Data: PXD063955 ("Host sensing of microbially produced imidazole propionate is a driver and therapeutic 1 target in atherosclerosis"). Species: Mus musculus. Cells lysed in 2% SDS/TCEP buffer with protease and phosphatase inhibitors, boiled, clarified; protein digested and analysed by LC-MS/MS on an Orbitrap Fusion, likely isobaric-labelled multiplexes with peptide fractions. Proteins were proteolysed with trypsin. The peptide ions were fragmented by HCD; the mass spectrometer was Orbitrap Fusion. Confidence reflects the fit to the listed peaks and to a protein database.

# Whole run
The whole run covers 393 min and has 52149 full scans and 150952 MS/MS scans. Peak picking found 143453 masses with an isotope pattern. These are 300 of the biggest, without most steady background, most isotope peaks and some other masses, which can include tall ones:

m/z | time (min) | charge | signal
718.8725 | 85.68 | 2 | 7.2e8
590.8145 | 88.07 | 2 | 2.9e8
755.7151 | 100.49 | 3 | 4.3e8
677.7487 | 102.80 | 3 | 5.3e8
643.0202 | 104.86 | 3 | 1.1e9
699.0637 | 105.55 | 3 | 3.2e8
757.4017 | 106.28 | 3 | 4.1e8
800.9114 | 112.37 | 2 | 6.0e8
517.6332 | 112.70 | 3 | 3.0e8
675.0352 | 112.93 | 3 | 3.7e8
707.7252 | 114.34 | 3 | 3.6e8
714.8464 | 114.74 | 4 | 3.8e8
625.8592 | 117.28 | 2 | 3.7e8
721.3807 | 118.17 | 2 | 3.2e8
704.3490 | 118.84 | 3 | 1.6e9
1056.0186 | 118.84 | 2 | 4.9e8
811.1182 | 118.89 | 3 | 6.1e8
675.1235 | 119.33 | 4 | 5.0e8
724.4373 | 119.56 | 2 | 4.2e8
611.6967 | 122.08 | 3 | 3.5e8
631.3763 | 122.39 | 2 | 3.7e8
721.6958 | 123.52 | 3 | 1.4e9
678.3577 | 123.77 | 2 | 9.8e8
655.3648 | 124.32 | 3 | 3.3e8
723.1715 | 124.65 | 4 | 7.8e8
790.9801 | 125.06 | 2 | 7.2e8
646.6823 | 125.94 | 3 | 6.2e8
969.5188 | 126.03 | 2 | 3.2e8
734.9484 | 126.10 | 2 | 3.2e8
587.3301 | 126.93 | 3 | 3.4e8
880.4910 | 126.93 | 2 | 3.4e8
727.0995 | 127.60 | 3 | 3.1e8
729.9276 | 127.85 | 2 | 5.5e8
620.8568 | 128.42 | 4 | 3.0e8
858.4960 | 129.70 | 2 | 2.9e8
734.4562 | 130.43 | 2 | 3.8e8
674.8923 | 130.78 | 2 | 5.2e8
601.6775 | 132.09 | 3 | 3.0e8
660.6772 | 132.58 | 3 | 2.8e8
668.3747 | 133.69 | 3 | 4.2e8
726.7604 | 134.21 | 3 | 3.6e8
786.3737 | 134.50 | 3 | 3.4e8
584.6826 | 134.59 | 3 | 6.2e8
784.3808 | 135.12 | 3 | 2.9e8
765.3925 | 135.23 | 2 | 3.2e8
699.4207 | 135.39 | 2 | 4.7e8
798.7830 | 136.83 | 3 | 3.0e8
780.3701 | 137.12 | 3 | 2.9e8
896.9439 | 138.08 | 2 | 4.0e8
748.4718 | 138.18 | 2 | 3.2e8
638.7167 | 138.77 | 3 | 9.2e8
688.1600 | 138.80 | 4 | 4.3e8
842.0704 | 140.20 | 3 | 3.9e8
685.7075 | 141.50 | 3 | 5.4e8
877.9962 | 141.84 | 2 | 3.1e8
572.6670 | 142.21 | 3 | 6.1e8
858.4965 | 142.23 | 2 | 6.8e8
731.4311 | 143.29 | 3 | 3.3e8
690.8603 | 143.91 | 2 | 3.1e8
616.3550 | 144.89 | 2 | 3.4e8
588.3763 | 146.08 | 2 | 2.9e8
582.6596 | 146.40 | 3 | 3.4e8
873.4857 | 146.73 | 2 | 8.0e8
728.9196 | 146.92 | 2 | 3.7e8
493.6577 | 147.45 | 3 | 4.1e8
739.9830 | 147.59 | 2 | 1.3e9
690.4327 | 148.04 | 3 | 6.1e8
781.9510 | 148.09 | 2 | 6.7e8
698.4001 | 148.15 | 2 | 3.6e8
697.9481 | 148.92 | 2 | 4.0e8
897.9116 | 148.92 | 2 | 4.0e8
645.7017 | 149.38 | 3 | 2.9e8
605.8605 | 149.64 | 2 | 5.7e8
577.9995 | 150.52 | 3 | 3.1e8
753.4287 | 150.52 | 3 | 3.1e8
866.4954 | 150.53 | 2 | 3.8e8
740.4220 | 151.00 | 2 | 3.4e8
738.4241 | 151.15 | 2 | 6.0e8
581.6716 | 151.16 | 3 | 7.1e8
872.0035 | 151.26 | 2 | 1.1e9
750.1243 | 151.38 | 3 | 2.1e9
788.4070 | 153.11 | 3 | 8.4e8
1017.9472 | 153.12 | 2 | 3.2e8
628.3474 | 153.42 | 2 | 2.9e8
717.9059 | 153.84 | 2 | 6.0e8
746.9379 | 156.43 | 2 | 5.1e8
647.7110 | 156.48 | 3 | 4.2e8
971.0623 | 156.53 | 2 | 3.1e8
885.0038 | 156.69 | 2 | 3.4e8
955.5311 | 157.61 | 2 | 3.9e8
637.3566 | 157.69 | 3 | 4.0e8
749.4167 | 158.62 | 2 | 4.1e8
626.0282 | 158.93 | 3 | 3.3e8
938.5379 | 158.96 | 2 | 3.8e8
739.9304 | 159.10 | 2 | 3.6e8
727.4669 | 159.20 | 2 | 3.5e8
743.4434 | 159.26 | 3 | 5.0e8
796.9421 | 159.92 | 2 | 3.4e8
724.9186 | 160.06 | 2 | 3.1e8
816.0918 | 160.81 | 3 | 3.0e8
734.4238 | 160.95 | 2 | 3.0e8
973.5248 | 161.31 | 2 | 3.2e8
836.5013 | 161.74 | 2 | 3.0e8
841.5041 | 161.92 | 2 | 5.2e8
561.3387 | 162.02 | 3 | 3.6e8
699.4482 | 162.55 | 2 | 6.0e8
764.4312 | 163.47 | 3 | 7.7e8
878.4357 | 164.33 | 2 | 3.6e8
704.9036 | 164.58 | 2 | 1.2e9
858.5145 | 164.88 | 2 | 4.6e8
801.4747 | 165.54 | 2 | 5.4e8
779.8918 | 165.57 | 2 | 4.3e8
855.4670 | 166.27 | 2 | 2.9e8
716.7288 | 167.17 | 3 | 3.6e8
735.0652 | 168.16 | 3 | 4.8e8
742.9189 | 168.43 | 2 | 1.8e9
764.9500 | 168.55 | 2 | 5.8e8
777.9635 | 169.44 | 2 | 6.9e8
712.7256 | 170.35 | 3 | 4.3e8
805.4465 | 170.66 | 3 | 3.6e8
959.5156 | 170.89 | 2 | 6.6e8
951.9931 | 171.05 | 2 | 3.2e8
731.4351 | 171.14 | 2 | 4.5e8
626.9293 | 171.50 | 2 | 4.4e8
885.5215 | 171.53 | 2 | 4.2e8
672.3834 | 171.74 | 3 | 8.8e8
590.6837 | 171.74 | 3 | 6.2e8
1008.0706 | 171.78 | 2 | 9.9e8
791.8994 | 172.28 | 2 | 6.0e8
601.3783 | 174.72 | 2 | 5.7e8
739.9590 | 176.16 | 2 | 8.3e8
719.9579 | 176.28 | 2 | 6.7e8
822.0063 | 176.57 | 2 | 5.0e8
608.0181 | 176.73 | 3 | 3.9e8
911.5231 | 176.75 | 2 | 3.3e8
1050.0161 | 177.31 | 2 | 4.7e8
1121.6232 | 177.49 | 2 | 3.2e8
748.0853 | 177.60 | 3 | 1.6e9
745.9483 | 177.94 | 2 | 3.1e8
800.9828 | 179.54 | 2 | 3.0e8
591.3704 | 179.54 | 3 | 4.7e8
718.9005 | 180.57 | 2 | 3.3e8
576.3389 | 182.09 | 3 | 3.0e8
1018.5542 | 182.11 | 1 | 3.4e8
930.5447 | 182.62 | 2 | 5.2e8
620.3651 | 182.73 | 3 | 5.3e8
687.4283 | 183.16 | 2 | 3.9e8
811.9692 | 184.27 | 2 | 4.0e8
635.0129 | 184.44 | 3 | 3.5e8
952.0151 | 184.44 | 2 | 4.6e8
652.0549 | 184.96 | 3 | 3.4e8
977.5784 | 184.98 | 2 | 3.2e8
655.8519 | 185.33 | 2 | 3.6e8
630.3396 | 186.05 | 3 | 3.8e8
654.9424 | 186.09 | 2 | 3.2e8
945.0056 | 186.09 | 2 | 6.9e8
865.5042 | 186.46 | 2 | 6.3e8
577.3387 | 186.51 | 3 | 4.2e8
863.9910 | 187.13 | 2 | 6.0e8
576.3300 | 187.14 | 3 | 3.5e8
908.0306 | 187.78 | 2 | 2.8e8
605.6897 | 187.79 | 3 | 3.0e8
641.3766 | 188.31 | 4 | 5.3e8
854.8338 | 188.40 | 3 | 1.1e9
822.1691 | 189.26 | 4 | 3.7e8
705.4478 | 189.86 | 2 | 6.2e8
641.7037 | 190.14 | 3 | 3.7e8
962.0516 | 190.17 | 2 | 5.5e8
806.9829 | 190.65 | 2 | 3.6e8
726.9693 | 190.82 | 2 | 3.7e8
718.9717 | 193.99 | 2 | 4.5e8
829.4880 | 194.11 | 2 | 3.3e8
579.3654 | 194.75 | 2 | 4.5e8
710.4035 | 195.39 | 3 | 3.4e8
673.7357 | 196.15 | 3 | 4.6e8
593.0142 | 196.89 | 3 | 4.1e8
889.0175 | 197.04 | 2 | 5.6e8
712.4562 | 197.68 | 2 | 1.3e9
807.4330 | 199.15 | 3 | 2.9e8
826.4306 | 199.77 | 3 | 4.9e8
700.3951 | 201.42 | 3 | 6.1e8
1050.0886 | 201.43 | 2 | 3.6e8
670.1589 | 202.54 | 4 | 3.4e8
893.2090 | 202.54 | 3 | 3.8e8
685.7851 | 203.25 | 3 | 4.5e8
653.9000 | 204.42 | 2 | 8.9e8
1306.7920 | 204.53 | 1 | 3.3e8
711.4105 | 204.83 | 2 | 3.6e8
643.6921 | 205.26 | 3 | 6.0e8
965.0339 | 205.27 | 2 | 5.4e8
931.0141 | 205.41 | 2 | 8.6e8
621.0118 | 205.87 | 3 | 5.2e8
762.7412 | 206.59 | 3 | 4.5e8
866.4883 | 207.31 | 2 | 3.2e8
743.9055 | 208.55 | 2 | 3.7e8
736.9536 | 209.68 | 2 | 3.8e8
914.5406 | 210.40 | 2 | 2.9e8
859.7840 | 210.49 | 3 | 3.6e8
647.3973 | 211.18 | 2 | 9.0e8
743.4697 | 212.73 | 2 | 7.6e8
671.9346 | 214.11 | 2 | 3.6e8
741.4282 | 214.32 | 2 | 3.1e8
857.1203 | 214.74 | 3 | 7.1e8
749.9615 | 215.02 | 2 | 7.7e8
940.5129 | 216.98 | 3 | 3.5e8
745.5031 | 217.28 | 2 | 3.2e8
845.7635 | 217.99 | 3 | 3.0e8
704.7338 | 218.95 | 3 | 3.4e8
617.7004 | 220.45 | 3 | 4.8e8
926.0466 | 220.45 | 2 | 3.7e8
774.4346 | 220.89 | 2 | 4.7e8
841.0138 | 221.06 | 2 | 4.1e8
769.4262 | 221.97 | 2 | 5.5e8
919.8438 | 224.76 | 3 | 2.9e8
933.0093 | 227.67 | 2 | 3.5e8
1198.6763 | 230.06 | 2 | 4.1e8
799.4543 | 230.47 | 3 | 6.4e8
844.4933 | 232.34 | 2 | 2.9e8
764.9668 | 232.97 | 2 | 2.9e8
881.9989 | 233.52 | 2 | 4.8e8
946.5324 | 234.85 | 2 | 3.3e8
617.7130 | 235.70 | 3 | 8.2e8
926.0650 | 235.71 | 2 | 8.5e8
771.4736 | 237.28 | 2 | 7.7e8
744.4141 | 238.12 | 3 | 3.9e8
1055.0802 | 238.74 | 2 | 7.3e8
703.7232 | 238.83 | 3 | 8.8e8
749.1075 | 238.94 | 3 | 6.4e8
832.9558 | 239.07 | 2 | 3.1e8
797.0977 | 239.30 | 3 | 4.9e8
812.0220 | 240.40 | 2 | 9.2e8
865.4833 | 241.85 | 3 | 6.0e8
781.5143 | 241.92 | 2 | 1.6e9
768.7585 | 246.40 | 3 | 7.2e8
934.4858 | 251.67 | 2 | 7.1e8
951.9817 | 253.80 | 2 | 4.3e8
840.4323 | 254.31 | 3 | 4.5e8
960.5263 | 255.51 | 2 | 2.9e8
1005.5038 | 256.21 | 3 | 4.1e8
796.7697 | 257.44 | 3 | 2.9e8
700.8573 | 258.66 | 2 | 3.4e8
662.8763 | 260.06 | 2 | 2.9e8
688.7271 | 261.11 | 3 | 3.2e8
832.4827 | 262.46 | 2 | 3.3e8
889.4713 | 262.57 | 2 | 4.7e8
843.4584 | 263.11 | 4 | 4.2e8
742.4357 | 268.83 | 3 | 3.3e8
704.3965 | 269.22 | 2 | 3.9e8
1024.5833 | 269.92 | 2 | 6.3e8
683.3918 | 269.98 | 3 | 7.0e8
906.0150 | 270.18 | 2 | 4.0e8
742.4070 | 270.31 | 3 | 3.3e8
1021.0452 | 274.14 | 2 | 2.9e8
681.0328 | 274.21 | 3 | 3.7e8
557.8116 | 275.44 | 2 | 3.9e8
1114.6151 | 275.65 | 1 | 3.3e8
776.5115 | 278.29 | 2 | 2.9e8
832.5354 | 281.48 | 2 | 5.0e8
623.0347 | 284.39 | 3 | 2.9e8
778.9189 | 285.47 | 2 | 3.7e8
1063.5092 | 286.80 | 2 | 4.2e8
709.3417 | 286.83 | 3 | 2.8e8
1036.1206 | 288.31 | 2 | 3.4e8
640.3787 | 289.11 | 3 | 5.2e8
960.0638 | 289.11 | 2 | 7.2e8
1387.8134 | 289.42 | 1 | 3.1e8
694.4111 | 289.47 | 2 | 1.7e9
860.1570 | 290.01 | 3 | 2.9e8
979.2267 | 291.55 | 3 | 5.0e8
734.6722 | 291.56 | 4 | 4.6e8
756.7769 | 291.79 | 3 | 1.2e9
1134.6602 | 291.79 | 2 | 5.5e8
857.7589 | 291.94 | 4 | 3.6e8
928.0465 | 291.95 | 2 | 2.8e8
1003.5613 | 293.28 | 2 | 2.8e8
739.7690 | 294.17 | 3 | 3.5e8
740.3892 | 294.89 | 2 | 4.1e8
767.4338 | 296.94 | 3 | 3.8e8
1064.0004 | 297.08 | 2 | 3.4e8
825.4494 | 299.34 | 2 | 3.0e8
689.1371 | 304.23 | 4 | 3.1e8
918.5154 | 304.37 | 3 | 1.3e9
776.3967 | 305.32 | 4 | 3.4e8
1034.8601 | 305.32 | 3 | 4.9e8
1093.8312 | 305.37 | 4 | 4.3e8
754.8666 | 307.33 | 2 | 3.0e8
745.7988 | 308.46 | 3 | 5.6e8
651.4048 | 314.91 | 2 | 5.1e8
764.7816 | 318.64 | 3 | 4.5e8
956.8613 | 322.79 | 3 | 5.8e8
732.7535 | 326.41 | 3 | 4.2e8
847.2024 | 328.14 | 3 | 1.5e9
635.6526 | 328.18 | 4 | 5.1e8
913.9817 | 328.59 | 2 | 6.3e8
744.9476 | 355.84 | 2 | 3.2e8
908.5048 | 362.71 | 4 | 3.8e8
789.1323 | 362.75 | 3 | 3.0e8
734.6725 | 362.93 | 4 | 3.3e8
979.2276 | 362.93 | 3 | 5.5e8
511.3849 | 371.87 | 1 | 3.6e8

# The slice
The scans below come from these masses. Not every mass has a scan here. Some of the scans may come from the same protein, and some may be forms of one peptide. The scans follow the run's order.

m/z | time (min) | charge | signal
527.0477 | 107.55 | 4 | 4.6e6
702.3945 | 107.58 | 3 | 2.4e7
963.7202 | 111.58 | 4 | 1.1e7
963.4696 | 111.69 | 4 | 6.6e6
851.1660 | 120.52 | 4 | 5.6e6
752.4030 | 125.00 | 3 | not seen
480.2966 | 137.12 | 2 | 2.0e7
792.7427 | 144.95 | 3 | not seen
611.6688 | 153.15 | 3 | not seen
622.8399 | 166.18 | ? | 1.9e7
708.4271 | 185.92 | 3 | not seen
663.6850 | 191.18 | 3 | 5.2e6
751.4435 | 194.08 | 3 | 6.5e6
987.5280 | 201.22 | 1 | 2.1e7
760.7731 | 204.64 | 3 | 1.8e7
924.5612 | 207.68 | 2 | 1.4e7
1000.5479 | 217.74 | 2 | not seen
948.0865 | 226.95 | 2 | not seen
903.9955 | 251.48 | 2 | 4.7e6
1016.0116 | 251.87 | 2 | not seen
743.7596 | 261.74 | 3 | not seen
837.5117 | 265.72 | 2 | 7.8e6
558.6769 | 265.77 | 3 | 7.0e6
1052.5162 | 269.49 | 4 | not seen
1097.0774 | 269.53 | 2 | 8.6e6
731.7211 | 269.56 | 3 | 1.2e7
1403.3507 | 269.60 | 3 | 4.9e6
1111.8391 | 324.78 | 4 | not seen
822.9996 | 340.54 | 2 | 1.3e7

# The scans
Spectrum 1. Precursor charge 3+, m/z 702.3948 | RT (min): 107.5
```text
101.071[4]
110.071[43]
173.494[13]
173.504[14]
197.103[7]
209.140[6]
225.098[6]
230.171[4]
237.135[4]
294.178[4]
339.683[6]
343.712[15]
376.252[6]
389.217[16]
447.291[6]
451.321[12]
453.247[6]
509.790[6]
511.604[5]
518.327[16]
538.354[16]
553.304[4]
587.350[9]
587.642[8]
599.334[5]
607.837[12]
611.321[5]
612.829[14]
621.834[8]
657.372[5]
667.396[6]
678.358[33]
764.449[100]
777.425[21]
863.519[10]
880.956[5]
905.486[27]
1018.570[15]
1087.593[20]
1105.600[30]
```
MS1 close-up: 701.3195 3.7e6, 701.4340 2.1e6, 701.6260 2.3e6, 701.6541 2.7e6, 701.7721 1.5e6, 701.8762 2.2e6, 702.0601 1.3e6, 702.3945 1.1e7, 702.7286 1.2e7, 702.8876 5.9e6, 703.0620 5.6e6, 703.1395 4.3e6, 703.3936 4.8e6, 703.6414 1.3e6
Interpreted peaks:
451.321 y1
538.354 y2
667.396 y3
764.449 y4
863.519 y5
376.252 b1
447.291 b2
518.327 b3
678.358 b4
777.425 b5
905.486 b6
1018.570 b7
1105.600 b8
621.834 b9++
612.829 b9-H2O++
197.103 internal SH-CO
209.140 internal HV-CO
225.098 internal SH
237.135 internal HV
101.071 imm(Q)
110.071 imm(H)
Peptide matches:
* (+304.21)-AAAC(+57.02)VQLSHVPESK(+304.21) | firm, 99%
From: AHNAK nucleoprotein 2 (Ahnak2, A0A7N9VR94)

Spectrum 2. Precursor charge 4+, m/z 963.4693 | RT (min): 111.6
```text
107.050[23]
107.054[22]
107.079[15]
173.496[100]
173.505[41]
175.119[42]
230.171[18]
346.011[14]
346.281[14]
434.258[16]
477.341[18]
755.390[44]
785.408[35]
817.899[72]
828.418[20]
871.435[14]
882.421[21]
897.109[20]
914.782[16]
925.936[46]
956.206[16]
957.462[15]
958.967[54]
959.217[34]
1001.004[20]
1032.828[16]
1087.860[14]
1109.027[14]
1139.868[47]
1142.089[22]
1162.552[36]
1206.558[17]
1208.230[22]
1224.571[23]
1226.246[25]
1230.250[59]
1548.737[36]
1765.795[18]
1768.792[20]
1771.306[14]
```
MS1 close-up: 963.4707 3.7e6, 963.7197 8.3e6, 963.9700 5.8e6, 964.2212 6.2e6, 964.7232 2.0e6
Interpreted peaks:
175.119 y1
1162.552 y12
817.899 y17++
882.421 y18++
925.936 y19++
1142.089 y20++
785.408 y21+++
828.418 y22+++
871.435 y23+++
957.462 y25+++
1548.737 y27++
1032.828 y27+++
1139.868 y30+++
434.258 b1
755.390 b4
1001.004 b12++
897.109 b19+++
1226.246 b30+++
958.967 prec-H2O++++
959.217 prec-NH3++++
Peptide matches:
* (+304.21)-ESFSPEEEEEAK(+304.21)SEGTSARPGSEAMVASSAR | good, 90%
From: AHNAK nucleoprotein 2 (Ahnak2, A0A7N9VR94)

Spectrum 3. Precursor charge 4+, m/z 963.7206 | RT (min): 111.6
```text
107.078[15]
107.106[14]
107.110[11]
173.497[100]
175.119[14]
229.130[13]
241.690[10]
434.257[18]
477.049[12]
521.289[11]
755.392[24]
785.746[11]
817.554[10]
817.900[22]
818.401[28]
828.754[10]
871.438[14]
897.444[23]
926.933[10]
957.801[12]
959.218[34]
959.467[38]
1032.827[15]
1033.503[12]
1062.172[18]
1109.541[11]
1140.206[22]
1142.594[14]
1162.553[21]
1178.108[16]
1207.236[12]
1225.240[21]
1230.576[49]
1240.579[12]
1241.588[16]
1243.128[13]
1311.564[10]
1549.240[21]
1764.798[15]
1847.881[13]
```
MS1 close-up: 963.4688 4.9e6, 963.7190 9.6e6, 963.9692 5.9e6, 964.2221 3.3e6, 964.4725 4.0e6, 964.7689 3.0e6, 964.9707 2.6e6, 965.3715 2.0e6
Interpreted peaks:
175.119 y1
1162.553 y12
817.900 y17++
871.438 y23+++
1032.827 y27+++
434.257 b1
521.289 b2
755.392 b4
229.130 y2-NH3
959.218 prec-NH3++++
818.401 y17++ isotope
959.467 prec-NH3++++ isotope
Peptide matches:
* (+304.21)-ESFSPEEEEEAK(+304.21)SEGTSARPGSEAMVASSAR as its M+1 isotope | speculative, 35%
From: AHNAK nucleoprotein 2 (Ahnak2, A0A7N9VR94), if the peptide is right

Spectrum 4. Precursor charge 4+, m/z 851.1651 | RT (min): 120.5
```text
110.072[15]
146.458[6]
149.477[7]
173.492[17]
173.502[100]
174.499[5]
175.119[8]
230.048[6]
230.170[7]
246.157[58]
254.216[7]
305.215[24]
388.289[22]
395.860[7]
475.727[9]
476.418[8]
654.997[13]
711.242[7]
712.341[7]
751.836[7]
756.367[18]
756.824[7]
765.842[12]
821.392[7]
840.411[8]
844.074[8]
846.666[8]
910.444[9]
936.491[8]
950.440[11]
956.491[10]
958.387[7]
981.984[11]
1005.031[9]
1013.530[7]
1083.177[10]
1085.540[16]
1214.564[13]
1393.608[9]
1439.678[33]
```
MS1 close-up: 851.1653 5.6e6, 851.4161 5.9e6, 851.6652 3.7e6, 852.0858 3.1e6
Interpreted peaks:
175.119 y1
246.157 y2
756.367 y6
956.491 y8
1085.540 y9
1214.564 y10
1439.678 y12
936.491 y13++
1005.031 y14++
821.392 b5
950.440 b6
1393.608 b10
765.842 b11++
981.984 b12++
654.997 b12+++
756.824 b11-H2O++
846.666 prec-H2O++++
110.072 imm(H)
305.215 tag ion
Peptide matches:
* (+304.21)-NTEDGEGQEEHK(+304.21)PQEETVTFFDAR | good, 90%
From: AHNAK nucleoprotein 2 (Ahnak2, A0A7N9VR94)

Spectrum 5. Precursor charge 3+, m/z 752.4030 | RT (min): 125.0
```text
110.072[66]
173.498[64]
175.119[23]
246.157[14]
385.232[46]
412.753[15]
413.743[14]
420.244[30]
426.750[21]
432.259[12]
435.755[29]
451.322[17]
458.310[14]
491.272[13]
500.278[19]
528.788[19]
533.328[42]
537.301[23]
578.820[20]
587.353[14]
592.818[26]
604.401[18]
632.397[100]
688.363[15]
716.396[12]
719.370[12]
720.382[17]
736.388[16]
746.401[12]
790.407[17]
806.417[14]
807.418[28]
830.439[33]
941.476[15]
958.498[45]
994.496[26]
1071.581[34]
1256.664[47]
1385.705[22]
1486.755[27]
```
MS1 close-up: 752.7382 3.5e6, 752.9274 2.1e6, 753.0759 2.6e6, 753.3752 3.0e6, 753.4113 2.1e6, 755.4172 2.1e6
Interpreted peaks:
175.119 y1
246.157 y2
458.310 y4
587.353 y5
716.396 y6
830.439 y7
958.498 y8
1071.581 y9
1256.664 y11
1385.705 y12
1486.755 y13
420.244 b1
533.328 b2
632.397 b3
385.232 b4++
435.755 b5++
500.278 b6++
528.788 b7++
592.818 b8++
941.476 y8-NH3
426.750 b5-H2O++
491.272 b6-H2O++
604.401 a3
746.401 prec-H2O+++
110.072 imm(H)
Peptide matches:
* (+304.21)-DLVHTEGQLQNEEIVAR | firm, 99%
From: Intraflagellar transport protein 25 homolog (Ift25, Q9D6H2)
Likely interfering peptide: (+304.21)-SSQEAPSAEAGFATADLSGR (3+), giving y4 432.259, y7 719.370, y8 790.407, b5 807.418, y10 994.496

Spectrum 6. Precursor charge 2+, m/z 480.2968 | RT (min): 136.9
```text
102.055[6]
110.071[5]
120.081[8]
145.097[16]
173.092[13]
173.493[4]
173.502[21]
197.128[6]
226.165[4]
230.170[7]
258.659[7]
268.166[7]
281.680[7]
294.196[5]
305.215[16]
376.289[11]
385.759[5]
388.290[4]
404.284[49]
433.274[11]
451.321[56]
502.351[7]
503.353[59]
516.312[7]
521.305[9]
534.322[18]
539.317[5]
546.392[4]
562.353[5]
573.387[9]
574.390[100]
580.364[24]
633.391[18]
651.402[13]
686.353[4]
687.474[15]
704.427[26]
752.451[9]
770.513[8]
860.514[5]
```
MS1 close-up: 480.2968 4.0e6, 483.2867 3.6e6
Interpreted peaks: no assignments
Peptide matches: not identified

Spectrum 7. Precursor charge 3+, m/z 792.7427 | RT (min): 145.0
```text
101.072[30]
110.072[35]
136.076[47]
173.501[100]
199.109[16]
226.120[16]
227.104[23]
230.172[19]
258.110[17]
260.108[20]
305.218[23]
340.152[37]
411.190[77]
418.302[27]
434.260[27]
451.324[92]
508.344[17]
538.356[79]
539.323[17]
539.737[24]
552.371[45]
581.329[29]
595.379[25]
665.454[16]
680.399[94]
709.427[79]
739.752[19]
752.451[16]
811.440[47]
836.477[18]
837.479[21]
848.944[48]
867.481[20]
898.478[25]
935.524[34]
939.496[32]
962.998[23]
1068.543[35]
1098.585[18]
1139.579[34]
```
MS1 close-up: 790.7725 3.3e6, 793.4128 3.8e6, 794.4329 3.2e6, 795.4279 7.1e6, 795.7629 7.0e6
Interpreted peaks:
451.324 y1
538.356 y2
752.451 y4
867.481 y5
434.260 b1
581.329 b2
680.399 b3
811.440 b4
939.496 b5
1068.543 b6
1139.579 b7
101.072 imm(Q)
305.218 tag ion
Peptide matches:
* (+304.21)-EFVMQEAQQNDDVSK(+304.21) | firm, 99%
From: a variant or close relative of Serine/threonine-protein phosphatase 4 regulatory subunit 3A (Ppp4r3a, Q6P2K6)

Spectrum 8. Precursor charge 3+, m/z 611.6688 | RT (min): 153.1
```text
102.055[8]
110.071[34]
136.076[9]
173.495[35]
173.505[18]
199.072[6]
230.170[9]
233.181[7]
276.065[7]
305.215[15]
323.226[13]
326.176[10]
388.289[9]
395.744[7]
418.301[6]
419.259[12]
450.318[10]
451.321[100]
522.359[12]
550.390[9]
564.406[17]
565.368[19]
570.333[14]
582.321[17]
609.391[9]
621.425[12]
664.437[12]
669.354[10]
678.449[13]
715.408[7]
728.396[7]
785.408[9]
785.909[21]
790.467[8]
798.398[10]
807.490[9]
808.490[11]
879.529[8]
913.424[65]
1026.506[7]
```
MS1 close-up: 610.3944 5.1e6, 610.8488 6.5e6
Interpreted peaks:
451.321 y1
564.406 y2
678.449 y3
807.490 y4
419.259 b1
582.321 b2
669.354 b3
798.398 b4
913.424 b5
1026.506 b6
790.467 y4-NH3
102.055 imm(E)
136.076 imm(Y)
305.215 tag ion
Peptide matches:
* (+304.21)-NYSEDLENLK(+304.21) | firm, 99%
From: Protein zwilch homolog (Zwilch, Q8R060)
Likely interfering peptide: (+304.21)-LFVSGAC(+57.02)DASAK(+304.21) (3+), giving y2 522.359, b2 565.368, y3 609.391, b3 664.437, b5 808.490, b6 879.529

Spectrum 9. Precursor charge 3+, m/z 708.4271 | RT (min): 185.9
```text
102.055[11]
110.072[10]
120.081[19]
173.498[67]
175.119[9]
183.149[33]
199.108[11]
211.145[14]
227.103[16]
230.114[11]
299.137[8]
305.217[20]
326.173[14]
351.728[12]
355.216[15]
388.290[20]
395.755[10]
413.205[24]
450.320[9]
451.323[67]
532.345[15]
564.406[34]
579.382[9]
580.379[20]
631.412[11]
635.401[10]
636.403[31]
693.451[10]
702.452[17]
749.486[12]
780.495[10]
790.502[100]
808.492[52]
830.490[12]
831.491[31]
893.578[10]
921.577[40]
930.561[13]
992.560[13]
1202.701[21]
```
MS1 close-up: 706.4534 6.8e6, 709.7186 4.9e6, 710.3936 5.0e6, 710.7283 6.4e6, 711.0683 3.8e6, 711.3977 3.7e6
Interpreted peaks:
451.323 y1
564.406 y2
693.451 y3
790.502 y4
395.755 y4++
992.560 y6
1202.701 y8
580.379 b2
355.216 b3++
808.492 b4
921.577 b5
780.495 a4
893.578 a5
183.149 internal IP-CO
199.108 internal PE-CO
211.145 internal IP
227.103 internal PE
413.205 internal PISD
102.055 imm(E)
120.081 imm(F)
305.217 tag ion
Peptide matches:
* FK(+304.21)EVIPISDPELK(+304.21) | firm, 99%
From: Serine/threonine-protein phosphatase 4 regulatory subunit 3A (Ppp4r3a, Q6P2K6)

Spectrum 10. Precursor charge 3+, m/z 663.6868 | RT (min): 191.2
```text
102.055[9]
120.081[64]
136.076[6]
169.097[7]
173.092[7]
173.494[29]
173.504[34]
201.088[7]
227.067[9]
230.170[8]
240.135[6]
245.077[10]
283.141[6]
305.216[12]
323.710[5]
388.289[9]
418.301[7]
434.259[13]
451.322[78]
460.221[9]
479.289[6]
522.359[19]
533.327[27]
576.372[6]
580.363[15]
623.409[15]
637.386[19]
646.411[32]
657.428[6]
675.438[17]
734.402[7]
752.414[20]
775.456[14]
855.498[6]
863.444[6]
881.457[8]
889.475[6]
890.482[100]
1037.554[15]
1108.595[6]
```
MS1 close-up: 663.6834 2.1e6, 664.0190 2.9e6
Interpreted peaks:
451.322 y1
580.363 y2
637.386 y3
752.414 y4
881.457 y5
434.259 b1
533.327 b2
646.411 b3
775.456 b4
890.482 b5
1037.554 b6
1108.595 b7
734.402 y4-H2O
863.444 y5-H2O
173.092 internal AE-CO
201.088 internal AE
227.067 internal ED-H2O
245.077 internal ED
102.055 imm(E)
120.081 imm(F)
305.216 tag ion
Peptide matches:
* (+304.21)-EVLEDFAEDGEK(+304.21) | good, 90%
From: Dynamin-like GTPase OPA1, mitochondrial (Opa1, P58281)

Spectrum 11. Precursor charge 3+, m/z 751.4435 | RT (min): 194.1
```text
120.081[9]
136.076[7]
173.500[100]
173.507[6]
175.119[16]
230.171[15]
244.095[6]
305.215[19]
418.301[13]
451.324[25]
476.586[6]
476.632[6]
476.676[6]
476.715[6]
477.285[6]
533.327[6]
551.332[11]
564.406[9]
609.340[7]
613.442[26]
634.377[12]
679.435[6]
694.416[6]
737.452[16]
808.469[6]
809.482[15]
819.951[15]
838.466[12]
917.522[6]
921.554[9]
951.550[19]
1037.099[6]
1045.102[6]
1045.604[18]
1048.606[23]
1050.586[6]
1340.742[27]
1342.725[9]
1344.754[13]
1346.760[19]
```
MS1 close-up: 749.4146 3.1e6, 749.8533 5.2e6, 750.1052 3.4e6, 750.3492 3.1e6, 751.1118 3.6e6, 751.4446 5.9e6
Interpreted peaks:
175.119 y1
613.442 y5
737.452 y10++
809.482 y12++
917.522 y14++
418.301 b1
634.377 b3
819.951 b10++
305.215 tag ion
Peptide matches:
* (+304.21)-ITDGSPSK(+304.21)EDLLVLR as its M+1 isotope | fair, 75%
From: Cohesin subunit SA-1 (Stag1, Q9D3E6), if the peptide is right

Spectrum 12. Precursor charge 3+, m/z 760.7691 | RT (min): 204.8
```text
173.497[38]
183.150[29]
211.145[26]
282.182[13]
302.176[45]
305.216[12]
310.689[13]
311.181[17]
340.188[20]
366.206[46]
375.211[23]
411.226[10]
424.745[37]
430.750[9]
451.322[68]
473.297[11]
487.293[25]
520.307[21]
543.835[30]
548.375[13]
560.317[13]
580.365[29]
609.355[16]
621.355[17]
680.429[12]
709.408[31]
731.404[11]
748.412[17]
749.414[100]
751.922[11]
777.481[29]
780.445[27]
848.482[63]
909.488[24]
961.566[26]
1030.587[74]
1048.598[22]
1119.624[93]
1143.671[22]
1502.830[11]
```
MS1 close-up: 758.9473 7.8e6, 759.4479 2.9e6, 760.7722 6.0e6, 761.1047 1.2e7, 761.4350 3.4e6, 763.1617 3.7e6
Interpreted peaks:
451.322 y1
580.365 y2
709.408 y3
780.445 y4
909.488 y5
1119.624 y7
560.317 y7++
520.307 b2
621.355 b3
749.414 b4
848.482 b5
961.566 b6
1048.598 b7
731.404 b4-H2O
1030.587 b7-H2O
1143.671 b8-H2O
183.150 internal IP-CO
211.145 internal IP
340.188 internal PLE
411.226 internal PLEA
305.216 tag ion
Peptide matches:
* (+304.21)-SQTQVISIPLEAEEK(+304.21) | firm, 99%
From: AHNAK nucleoprotein 2 (Ahnak2, A0A7N9VR94)

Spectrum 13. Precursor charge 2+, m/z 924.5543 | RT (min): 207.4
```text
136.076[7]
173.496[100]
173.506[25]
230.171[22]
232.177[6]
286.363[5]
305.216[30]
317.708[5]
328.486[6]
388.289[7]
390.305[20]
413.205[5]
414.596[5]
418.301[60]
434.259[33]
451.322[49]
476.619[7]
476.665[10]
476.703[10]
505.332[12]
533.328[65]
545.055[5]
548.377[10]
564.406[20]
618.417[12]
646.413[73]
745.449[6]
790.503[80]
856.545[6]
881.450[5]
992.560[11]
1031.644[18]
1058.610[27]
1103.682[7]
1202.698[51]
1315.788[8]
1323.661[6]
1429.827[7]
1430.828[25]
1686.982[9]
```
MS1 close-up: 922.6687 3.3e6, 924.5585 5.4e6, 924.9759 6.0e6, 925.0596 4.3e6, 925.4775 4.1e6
Against scan 9, the neutral mass is about 275.17 Da lighter. The peaks in common include scan 9's y1, y2, y4, y6 and y8. Shifted by that mass: scan 9's b4 to 533.328 (b2 here), b5 to 646.413 (b3 here).
Interpreted peaks:
451.322 y1
564.406 y2
790.503 y4
992.560 y6
1202.698 y8
1315.788 y9
434.259 b1
533.328 b2
646.413 b3
856.545 b5
1058.610 b7
505.332 a2
618.417 a3
413.205 internal PISD
305.216 tag ion
Peptide matches:
* (+304.21)-EVIPISDPELK(+304.21) | firm, 99%
From: Serine/threonine-protein phosphatase 4 regulatory subunit 3A (Ppp4r3a, Q6P2K6)

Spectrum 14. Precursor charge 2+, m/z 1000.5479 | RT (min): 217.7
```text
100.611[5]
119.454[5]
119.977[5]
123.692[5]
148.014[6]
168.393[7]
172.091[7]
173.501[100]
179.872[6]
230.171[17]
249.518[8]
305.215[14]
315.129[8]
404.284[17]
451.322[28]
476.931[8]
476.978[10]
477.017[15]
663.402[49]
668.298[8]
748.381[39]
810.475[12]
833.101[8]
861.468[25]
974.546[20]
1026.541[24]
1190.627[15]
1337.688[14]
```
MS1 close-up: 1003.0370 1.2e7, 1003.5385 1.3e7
Interpreted peaks:
451.322 y1
663.402 y3
810.475 y4
1026.541 y6
404.284 b1
748.381 b4
861.468 b5
974.546 b6
1190.627 b8
1337.688 b9
305.215 tag ion
Peptide matches:
* (+304.21)-VNDDLISEFPDK(+304.21) | firm, 99%
From: Disks large homolog 1 (Dlg1, Q811D0)

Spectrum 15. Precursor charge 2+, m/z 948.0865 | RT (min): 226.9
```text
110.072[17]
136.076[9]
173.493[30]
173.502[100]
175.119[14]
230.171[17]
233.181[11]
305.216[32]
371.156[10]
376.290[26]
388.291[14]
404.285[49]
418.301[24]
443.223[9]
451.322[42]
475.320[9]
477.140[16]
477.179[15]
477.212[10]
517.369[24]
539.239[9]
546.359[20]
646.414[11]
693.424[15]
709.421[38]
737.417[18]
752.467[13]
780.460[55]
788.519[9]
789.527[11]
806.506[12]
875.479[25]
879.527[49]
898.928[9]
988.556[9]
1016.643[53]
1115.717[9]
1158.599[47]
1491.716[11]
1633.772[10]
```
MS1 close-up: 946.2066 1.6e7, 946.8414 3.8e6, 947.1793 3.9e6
Interpreted peaks:
451.322 y1
693.424 y3
806.506 y4
1016.643 y6
1115.717 y7
418.301 b1
546.359 b2
709.421 b3
780.460 b4
879.527 b5
752.467 a4
136.076 imm(Y)
305.216 tag ion
Peptide matches:
* (+304.21)-LQYAVPIINQK(+304.21) | firm, 99%
From: Kinesin family member 13B (Kif13b, A0A286YCV9)

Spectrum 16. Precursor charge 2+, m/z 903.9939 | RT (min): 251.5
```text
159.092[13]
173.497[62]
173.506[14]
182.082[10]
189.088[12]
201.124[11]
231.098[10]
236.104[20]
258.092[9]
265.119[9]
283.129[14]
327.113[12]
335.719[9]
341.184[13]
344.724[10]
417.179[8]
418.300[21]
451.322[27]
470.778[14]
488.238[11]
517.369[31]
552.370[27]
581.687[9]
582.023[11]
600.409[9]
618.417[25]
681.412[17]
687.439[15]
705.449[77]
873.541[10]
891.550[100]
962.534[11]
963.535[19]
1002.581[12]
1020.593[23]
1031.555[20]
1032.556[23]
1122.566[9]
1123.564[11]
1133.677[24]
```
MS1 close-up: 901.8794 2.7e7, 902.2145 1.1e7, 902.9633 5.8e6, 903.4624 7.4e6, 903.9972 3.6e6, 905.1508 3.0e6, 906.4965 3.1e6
Interpreted peaks:
451.322 y1
552.370 y2
681.412 y3
891.550 y5
1020.593 y6
1133.677 y7
488.238 b5
873.541 y5-H2O
1002.581 y6-H2O
341.184 b4-H2O
417.179 internal TEW
159.092 imm(W)
Peptide matches:
* TGVTEWLEPLETK(+304.21) | firm, 98%
From: Protein zwilch homolog (Zwilch, Q8R060)

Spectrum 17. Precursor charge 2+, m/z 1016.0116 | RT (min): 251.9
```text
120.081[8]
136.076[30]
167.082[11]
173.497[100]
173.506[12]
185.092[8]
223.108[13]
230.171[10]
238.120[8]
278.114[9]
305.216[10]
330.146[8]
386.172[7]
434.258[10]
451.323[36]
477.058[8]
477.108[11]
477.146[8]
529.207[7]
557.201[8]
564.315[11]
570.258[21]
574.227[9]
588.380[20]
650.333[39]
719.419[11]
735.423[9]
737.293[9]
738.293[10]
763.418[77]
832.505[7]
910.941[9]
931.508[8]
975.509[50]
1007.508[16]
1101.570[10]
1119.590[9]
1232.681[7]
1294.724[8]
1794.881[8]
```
Interpreted peaks:
223.108 y2
386.172 y3
570.258 y5
434.258 b1
650.333 b3
763.418 b4
931.508 b6
1119.590 b8
1232.681 b9
1101.570 b8-H2O
735.423 a4
1007.508 prec-NH3++
120.081 imm(F)
136.076 imm(Y)
305.216 tag ion
Peptide matches:
* (+304.21)-ESEIPASTIQTPSYGF | firm, 99%
From: AHNAK nucleoprotein 2 (Ahnak2, A0A7N9VR94)

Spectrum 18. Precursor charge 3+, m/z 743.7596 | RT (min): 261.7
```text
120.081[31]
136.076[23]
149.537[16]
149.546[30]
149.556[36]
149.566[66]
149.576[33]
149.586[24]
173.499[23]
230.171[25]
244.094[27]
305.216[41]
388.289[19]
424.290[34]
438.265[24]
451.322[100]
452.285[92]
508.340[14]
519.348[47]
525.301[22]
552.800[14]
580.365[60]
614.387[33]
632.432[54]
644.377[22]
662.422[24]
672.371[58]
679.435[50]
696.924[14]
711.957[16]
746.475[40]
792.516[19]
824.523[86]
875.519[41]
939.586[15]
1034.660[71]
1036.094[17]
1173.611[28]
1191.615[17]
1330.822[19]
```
Interpreted peaks:
451.322 y1
580.365 y2
679.435 y3
792.516 y4
939.586 y5
519.348 b2
632.432 b3
746.475 b4
875.519 b5
1191.615 b8
1173.611 b8-H2O
120.081 imm(F)
305.216 tag ion
Peptide matches:
* (+304.21)-TILNENDSVFLVEK(+304.21) | firm, 99%
From: Protein zwilch homolog (Zwilch, Q8R060)

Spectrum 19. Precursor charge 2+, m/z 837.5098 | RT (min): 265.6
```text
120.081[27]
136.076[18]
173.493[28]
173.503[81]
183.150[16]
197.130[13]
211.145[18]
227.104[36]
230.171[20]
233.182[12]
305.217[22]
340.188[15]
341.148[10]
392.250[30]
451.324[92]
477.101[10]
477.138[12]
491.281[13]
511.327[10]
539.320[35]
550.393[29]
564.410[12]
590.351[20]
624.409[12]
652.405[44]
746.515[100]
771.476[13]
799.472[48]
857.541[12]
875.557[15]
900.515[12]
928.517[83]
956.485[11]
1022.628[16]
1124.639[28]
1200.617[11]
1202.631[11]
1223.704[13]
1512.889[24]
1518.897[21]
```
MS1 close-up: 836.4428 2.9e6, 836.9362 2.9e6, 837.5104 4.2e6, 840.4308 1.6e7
Interpreted peaks:
451.324 y1
550.393 y2
746.515 y4
875.557 y5
1022.628 y6
392.250 b1
539.320 b2
652.405 b3
799.472 b4
928.517 b5
1124.639 b7
1223.704 b8
857.541 y5-H2O
511.327 a2
624.409 a3
771.476 a4
197.130 internal PV
227.104 internal EP
120.081 imm(F)
305.217 tag ion
Peptide matches:
* (+304.21)-SFLFEPVVK(+304.21) | firm, 99%
From: Serine/threonine-protein phosphatase 4 regulatory subunit 3A (Ppp4r3a, Q6P2K6)

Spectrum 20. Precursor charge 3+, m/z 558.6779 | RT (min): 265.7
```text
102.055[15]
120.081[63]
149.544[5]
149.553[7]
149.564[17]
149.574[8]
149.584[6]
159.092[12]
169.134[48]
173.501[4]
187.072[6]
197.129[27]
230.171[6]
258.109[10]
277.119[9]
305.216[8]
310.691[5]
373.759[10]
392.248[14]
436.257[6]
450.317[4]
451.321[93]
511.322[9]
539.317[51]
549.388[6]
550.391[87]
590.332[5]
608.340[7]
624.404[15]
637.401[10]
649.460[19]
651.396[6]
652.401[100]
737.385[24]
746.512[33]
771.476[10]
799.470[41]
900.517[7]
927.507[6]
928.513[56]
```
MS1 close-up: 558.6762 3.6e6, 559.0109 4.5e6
Same neutral mass as scan 19, in a different charge state and at about the same time. Recurring here: that scan's b1, b2, b3, b4, b5, y1, y2 and y4.
Interpreted peaks:
451.321 y1
550.391 y2
649.460 y3
746.512 y4
373.759 y4++
392.248 b1
539.317 b2
652.401 b3
799.470 b4
928.513 b5
511.322 a2
624.404 a3
771.476 a4
900.517 a5
169.134 internal PV-CO
197.129 internal PV
277.119 internal FE
102.055 imm(E)
120.081 imm(F)
305.216 tag ion
Peptide matches:
* (+304.21)-SFLFEPVVK(+304.21) | firm, 99%
From: Serine/threonine-protein phosphatase 4 regulatory subunit 3A (Ppp4r3a, Q6P2K6)

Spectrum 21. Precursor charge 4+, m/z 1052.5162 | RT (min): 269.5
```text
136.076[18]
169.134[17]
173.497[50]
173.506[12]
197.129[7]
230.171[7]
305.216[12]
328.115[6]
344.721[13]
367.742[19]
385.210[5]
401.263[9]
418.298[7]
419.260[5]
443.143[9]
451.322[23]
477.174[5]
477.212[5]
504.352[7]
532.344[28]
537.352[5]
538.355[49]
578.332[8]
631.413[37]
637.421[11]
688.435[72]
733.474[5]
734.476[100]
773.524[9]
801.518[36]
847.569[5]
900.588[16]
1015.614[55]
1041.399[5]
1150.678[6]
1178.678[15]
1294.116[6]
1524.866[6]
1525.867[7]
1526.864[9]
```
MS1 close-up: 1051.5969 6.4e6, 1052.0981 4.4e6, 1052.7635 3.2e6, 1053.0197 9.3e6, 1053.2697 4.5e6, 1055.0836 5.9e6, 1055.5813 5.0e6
Interpreted peaks:
451.322 y1
538.355 y2
637.421 y3
734.476 y4
367.742 y4++
847.569 y5
419.260 b2
532.344 b3
631.413 b4
688.435 b5
801.518 b6
900.588 b7
1015.614 b8
1178.678 b9
504.352 a3
773.524 a6
1150.678 a9
169.134 internal PV-CO
197.129 internal PV
328.115 internal PDD
385.210 internal GLVD
443.143 internal PDDD
136.076 imm(Y)
305.216 tag ion
Peptide matches:
* (+304.21)-GGLVGLVDYPDDDEDDDEDEDK(+304.21)EDTLPVSK(+304.21) | good, 90%
From: Serine/threonine-protein phosphatase 4 regulatory subunit 3A (Ppp4r3a, Q6P2K6)

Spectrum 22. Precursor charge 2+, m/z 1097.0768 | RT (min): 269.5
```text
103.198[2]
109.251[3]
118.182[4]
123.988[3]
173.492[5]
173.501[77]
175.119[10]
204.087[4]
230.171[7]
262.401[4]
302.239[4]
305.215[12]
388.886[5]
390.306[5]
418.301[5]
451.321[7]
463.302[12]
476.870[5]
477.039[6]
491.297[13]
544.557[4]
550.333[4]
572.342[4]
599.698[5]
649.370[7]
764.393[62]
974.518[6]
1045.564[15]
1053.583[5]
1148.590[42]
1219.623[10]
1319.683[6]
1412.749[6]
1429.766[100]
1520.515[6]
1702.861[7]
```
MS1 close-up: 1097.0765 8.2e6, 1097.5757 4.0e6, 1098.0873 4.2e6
Interpreted peaks:
175.119 y1
1148.590 y10
1219.623 y11
1429.766 y13
1702.861 y16
491.297 b1
649.370 b3
764.393 b4
1045.564 b7
1412.749 y13-NH3
463.302 a1
550.333 a2
305.215 tag ion
Peptide matches:
* (+304.21)-WSADPLAPGAFC(+57.02)TQIVR | good, 90%
From: AHNAK nucleoprotein 2 (Ahnak2, A0A7N9VR94)

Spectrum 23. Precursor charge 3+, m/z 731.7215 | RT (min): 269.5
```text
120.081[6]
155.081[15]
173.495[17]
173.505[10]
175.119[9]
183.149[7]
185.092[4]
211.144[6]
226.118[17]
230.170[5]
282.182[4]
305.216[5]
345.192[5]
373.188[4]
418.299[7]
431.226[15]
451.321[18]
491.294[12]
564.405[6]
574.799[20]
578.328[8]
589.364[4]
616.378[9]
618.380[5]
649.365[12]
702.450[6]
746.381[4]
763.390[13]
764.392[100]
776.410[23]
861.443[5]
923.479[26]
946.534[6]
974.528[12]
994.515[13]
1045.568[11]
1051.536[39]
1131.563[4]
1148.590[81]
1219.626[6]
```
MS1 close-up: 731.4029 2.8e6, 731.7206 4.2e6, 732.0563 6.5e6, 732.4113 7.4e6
Same neutral mass as scan 22, at another charge and at about the same time. Recurring here: scan 22's b1, b3, b4, b7, y1, y10 and y11.
Interpreted peaks:
175.119 y1
616.378 y5
776.410 y6
923.479 y7
994.515 y8
1051.536 y9
1148.590 y10
574.799 y10++
1219.626 y11
491.294 b1
578.328 b2
649.365 b3
764.392 b4
861.443 b5
974.528 b6
1045.568 b7
1131.563 y10-NH3
746.381 b4-H2O
946.534 a6
155.081 internal PG
183.149 internal PL-CO
211.144 internal PL
226.118 internal APG
282.182 internal PLA
373.188 internal PGAF
120.081 imm(F)
305.216 tag ion
Peptide matches:
* (+304.21)-WSADPLAPGAFC(+57.02)TQIVR | firm, 99%
From: AHNAK nucleoprotein 2 (Ahnak2, A0A7N9VR94)

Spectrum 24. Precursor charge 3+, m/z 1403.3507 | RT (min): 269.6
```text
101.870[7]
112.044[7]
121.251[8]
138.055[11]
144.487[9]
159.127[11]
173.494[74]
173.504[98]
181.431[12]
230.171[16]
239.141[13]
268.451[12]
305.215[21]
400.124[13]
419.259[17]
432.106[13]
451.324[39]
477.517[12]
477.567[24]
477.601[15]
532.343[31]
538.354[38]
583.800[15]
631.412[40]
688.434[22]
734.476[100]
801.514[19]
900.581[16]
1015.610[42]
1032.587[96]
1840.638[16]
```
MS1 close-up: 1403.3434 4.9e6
Interpreted peaks:
451.324 y1
538.354 y2
734.476 y4
419.259 b2
532.343 b3
631.412 b4
688.434 b5
801.514 b6
900.581 b7
1015.610 b8
305.215 tag ion
Peptide matches:
* (+304.21)-GGLVGLVDYPDDDEDDDEDEDK(+304.21)EDTLPVSK(+304.21) as its M+1 isotope | good, 90%
From: Serine/threonine-protein phosphatase 4 regulatory subunit 3A (Ppp4r3a, Q6P2K6)

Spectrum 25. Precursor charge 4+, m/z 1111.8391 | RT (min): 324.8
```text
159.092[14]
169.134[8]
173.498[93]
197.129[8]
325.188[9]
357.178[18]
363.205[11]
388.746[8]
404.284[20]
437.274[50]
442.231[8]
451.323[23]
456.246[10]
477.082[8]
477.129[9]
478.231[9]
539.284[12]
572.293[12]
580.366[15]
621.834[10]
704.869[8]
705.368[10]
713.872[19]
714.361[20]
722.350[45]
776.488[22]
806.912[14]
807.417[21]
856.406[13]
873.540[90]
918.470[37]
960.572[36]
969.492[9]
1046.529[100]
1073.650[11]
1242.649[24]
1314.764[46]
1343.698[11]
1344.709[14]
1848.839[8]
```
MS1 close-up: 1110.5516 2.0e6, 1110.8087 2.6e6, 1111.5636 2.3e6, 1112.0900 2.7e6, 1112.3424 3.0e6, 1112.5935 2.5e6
Interpreted peaks:
451.323 y1
580.366 y2
776.488 y4
388.746 y4++
873.540 y5
437.274 y5++
960.572 y6
1073.650 y7
1314.764 y10
722.350 b3
918.470 b5
1046.529 b6
1242.649 b8
1343.698 b9
169.134 internal PV-CO
197.129 internal PV
325.188 internal PVQ
357.178 internal PSTA
442.231 internal PGSLS
456.246 internal PSTAV
539.284 internal PGSLSP
159.092 imm(W)
1344.709 b9 isotope
Peptide matches:
* (+304.21)-QC(+57.02)EPVQPVTTWEIASLPSTAVTSETLPGSLSPPVEK(+304.21) | good, 90%
From: Disks large homolog 1 (Dlg1, Q811D0)

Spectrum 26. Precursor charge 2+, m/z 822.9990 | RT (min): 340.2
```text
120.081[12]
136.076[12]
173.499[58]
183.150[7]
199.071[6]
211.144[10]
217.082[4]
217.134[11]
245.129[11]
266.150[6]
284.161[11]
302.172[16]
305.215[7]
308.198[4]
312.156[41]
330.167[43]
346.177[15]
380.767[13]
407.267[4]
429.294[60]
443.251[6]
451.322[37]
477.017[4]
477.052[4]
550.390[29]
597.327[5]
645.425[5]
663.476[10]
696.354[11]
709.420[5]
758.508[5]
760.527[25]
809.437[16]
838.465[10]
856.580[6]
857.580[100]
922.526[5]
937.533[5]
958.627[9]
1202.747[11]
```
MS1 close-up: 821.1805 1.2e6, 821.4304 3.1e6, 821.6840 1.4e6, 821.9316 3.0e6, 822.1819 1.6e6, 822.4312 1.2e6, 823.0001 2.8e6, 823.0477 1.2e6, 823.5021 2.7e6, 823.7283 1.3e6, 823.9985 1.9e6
Interpreted peaks:
451.322 y1
550.390 y2
663.476 y3
760.527 y4
857.580 y5
958.627 y6
1202.747 y8
217.082 b2
330.167 b3
443.251 b4
199.071 b2-H2O
312.156 b3-H2O
302.172 a3
183.150 internal LP-CO
211.144 internal LP
217.134 internal PF-CO
245.129 internal PF
308.198 internal PPI
346.177 internal PFT
407.267 internal PPIV
120.081 imm(F)
305.215 tag ion
Peptide matches:
* (+42.01)-SSILPFTPPIVK(+304.21) | firm, 99%
From: Mothers against decapentaplegic homolog 3 (Smad3, Q8BUN5)

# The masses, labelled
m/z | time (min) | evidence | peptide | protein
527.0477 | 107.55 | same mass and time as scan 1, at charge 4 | (+304.21)-AAAC(+57.02)VQLSHVPESK(+304.21) | Ahnak2
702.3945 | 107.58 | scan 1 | (+304.21)-AAAC(+57.02)VQLSHVPESK(+304.21) | Ahnak2
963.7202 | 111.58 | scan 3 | (+304.21)-ESFSPEEEEEAK(+304.21)SEGTSARPGSEAMVASSAR as its M+1 isotope (only a guess) | Ahnak2, if the peptide is right
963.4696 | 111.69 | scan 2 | (+304.21)-ESFSPEEEEEAK(+304.21)SEGTSARPGSEAMVASSAR | Ahnak2
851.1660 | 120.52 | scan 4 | (+304.21)-NTEDGEGQEEHK(+304.21)PQEETVTFFDAR | Ahnak2
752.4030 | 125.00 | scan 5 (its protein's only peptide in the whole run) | (+304.21)-DLVHTEGQLQNEEIVAR | Ift25 (rests on one peptide)
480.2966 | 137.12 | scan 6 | unassigned | -
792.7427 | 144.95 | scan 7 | (+304.21)-EFVMQEAQQNDDVSK(+304.21) | a variant or close relative of Ppp4r3a
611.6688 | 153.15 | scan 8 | (+304.21)-NYSEDLENLK(+304.21) | Zwilch
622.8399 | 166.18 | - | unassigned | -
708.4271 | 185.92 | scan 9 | FK(+304.21)EVIPISDPELK(+304.21) | Ppp4r3a
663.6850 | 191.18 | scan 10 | (+304.21)-EVLEDFAEDGEK(+304.21) | Opa1
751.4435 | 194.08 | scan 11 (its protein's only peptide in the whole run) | (+304.21)-ITDGSPSK(+304.21)EDLLVLR as its M+1 isotope (uncertain) | Stag1, if the peptide is right (rests on one peptide)
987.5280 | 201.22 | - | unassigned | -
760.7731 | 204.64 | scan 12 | (+304.21)-SQTQVISIPLEAEEK(+304.21) | Ahnak2
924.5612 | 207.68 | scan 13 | (+304.21)-EVIPISDPELK(+304.21) | Ppp4r3a
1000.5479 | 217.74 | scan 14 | (+304.21)-VNDDLISEFPDK(+304.21) | Dlg1
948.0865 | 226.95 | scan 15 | (+304.21)-LQYAVPIINQK(+304.21) | Kif13b
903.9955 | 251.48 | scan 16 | TGVTEWLEPLETK(+304.21) | Zwilch
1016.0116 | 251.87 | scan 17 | (+304.21)-ESEIPASTIQTPSYGF | Ahnak2
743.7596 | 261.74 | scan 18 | (+304.21)-TILNENDSVFLVEK(+304.21) | Zwilch
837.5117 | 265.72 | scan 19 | (+304.21)-SFLFEPVVK(+304.21) | Ppp4r3a
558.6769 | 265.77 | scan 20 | (+304.21)-SFLFEPVVK(+304.21) | Ppp4r3a
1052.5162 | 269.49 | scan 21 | (+304.21)-GGLVGLVDYPDDDEDDDEDEDK(+304.21)EDTLPVSK(+304.21) | Ppp4r3a
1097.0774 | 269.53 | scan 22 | (+304.21)-WSADPLAPGAFC(+57.02)TQIVR | Ahnak2
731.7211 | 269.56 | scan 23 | (+304.21)-WSADPLAPGAFC(+57.02)TQIVR | Ahnak2
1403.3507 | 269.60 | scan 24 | (+304.21)-GGLVGLVDYPDDDEDDDEDEDK(+304.21)EDTLPVSK(+304.21) as its M+1 isotope | Ppp4r3a
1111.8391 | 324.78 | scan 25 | (+304.21)-QC(+57.02)EPVQPVTTWEIASLPSTAVTSETLPGSLSPPVEK(+304.21) | Dlg1
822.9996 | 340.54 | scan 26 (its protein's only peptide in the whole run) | (+42.01)-SSILPFTPPIVK(+304.21) | Smad3 (rests on one peptide)

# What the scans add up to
- Scans 1, 2, 4, 12, 17, 22 and 23: 6 peptides of AHNAK nucleoprotein 2 (Ahnak2, A0A7N9VR94). These scans cover residues 2947-2975, 3214-3246 and 3424-3478 of its 3501 residues. Scan 3 may belong here too.
- Scans 7, 9, 13, 19, 20, 21 and 24: 5 peptides of Serine/threonine-protein phosphatase 4 regulatory subunit 3A (Ppp4r3a, Q6P2K6) or of its close relatives.
- Scans 8, 16 and 18: 3 peptides of Protein zwilch homolog (Zwilch, Q8R060). These scans cover residues 53-66, 177-186 and 281-293 of its 589 residues.
- Scans 14 and 25: 2 peptides of Disks large homolog 1 (Dlg1, Q811D0). These scans cover residues 72-107 and 728-739 of its 905 residues.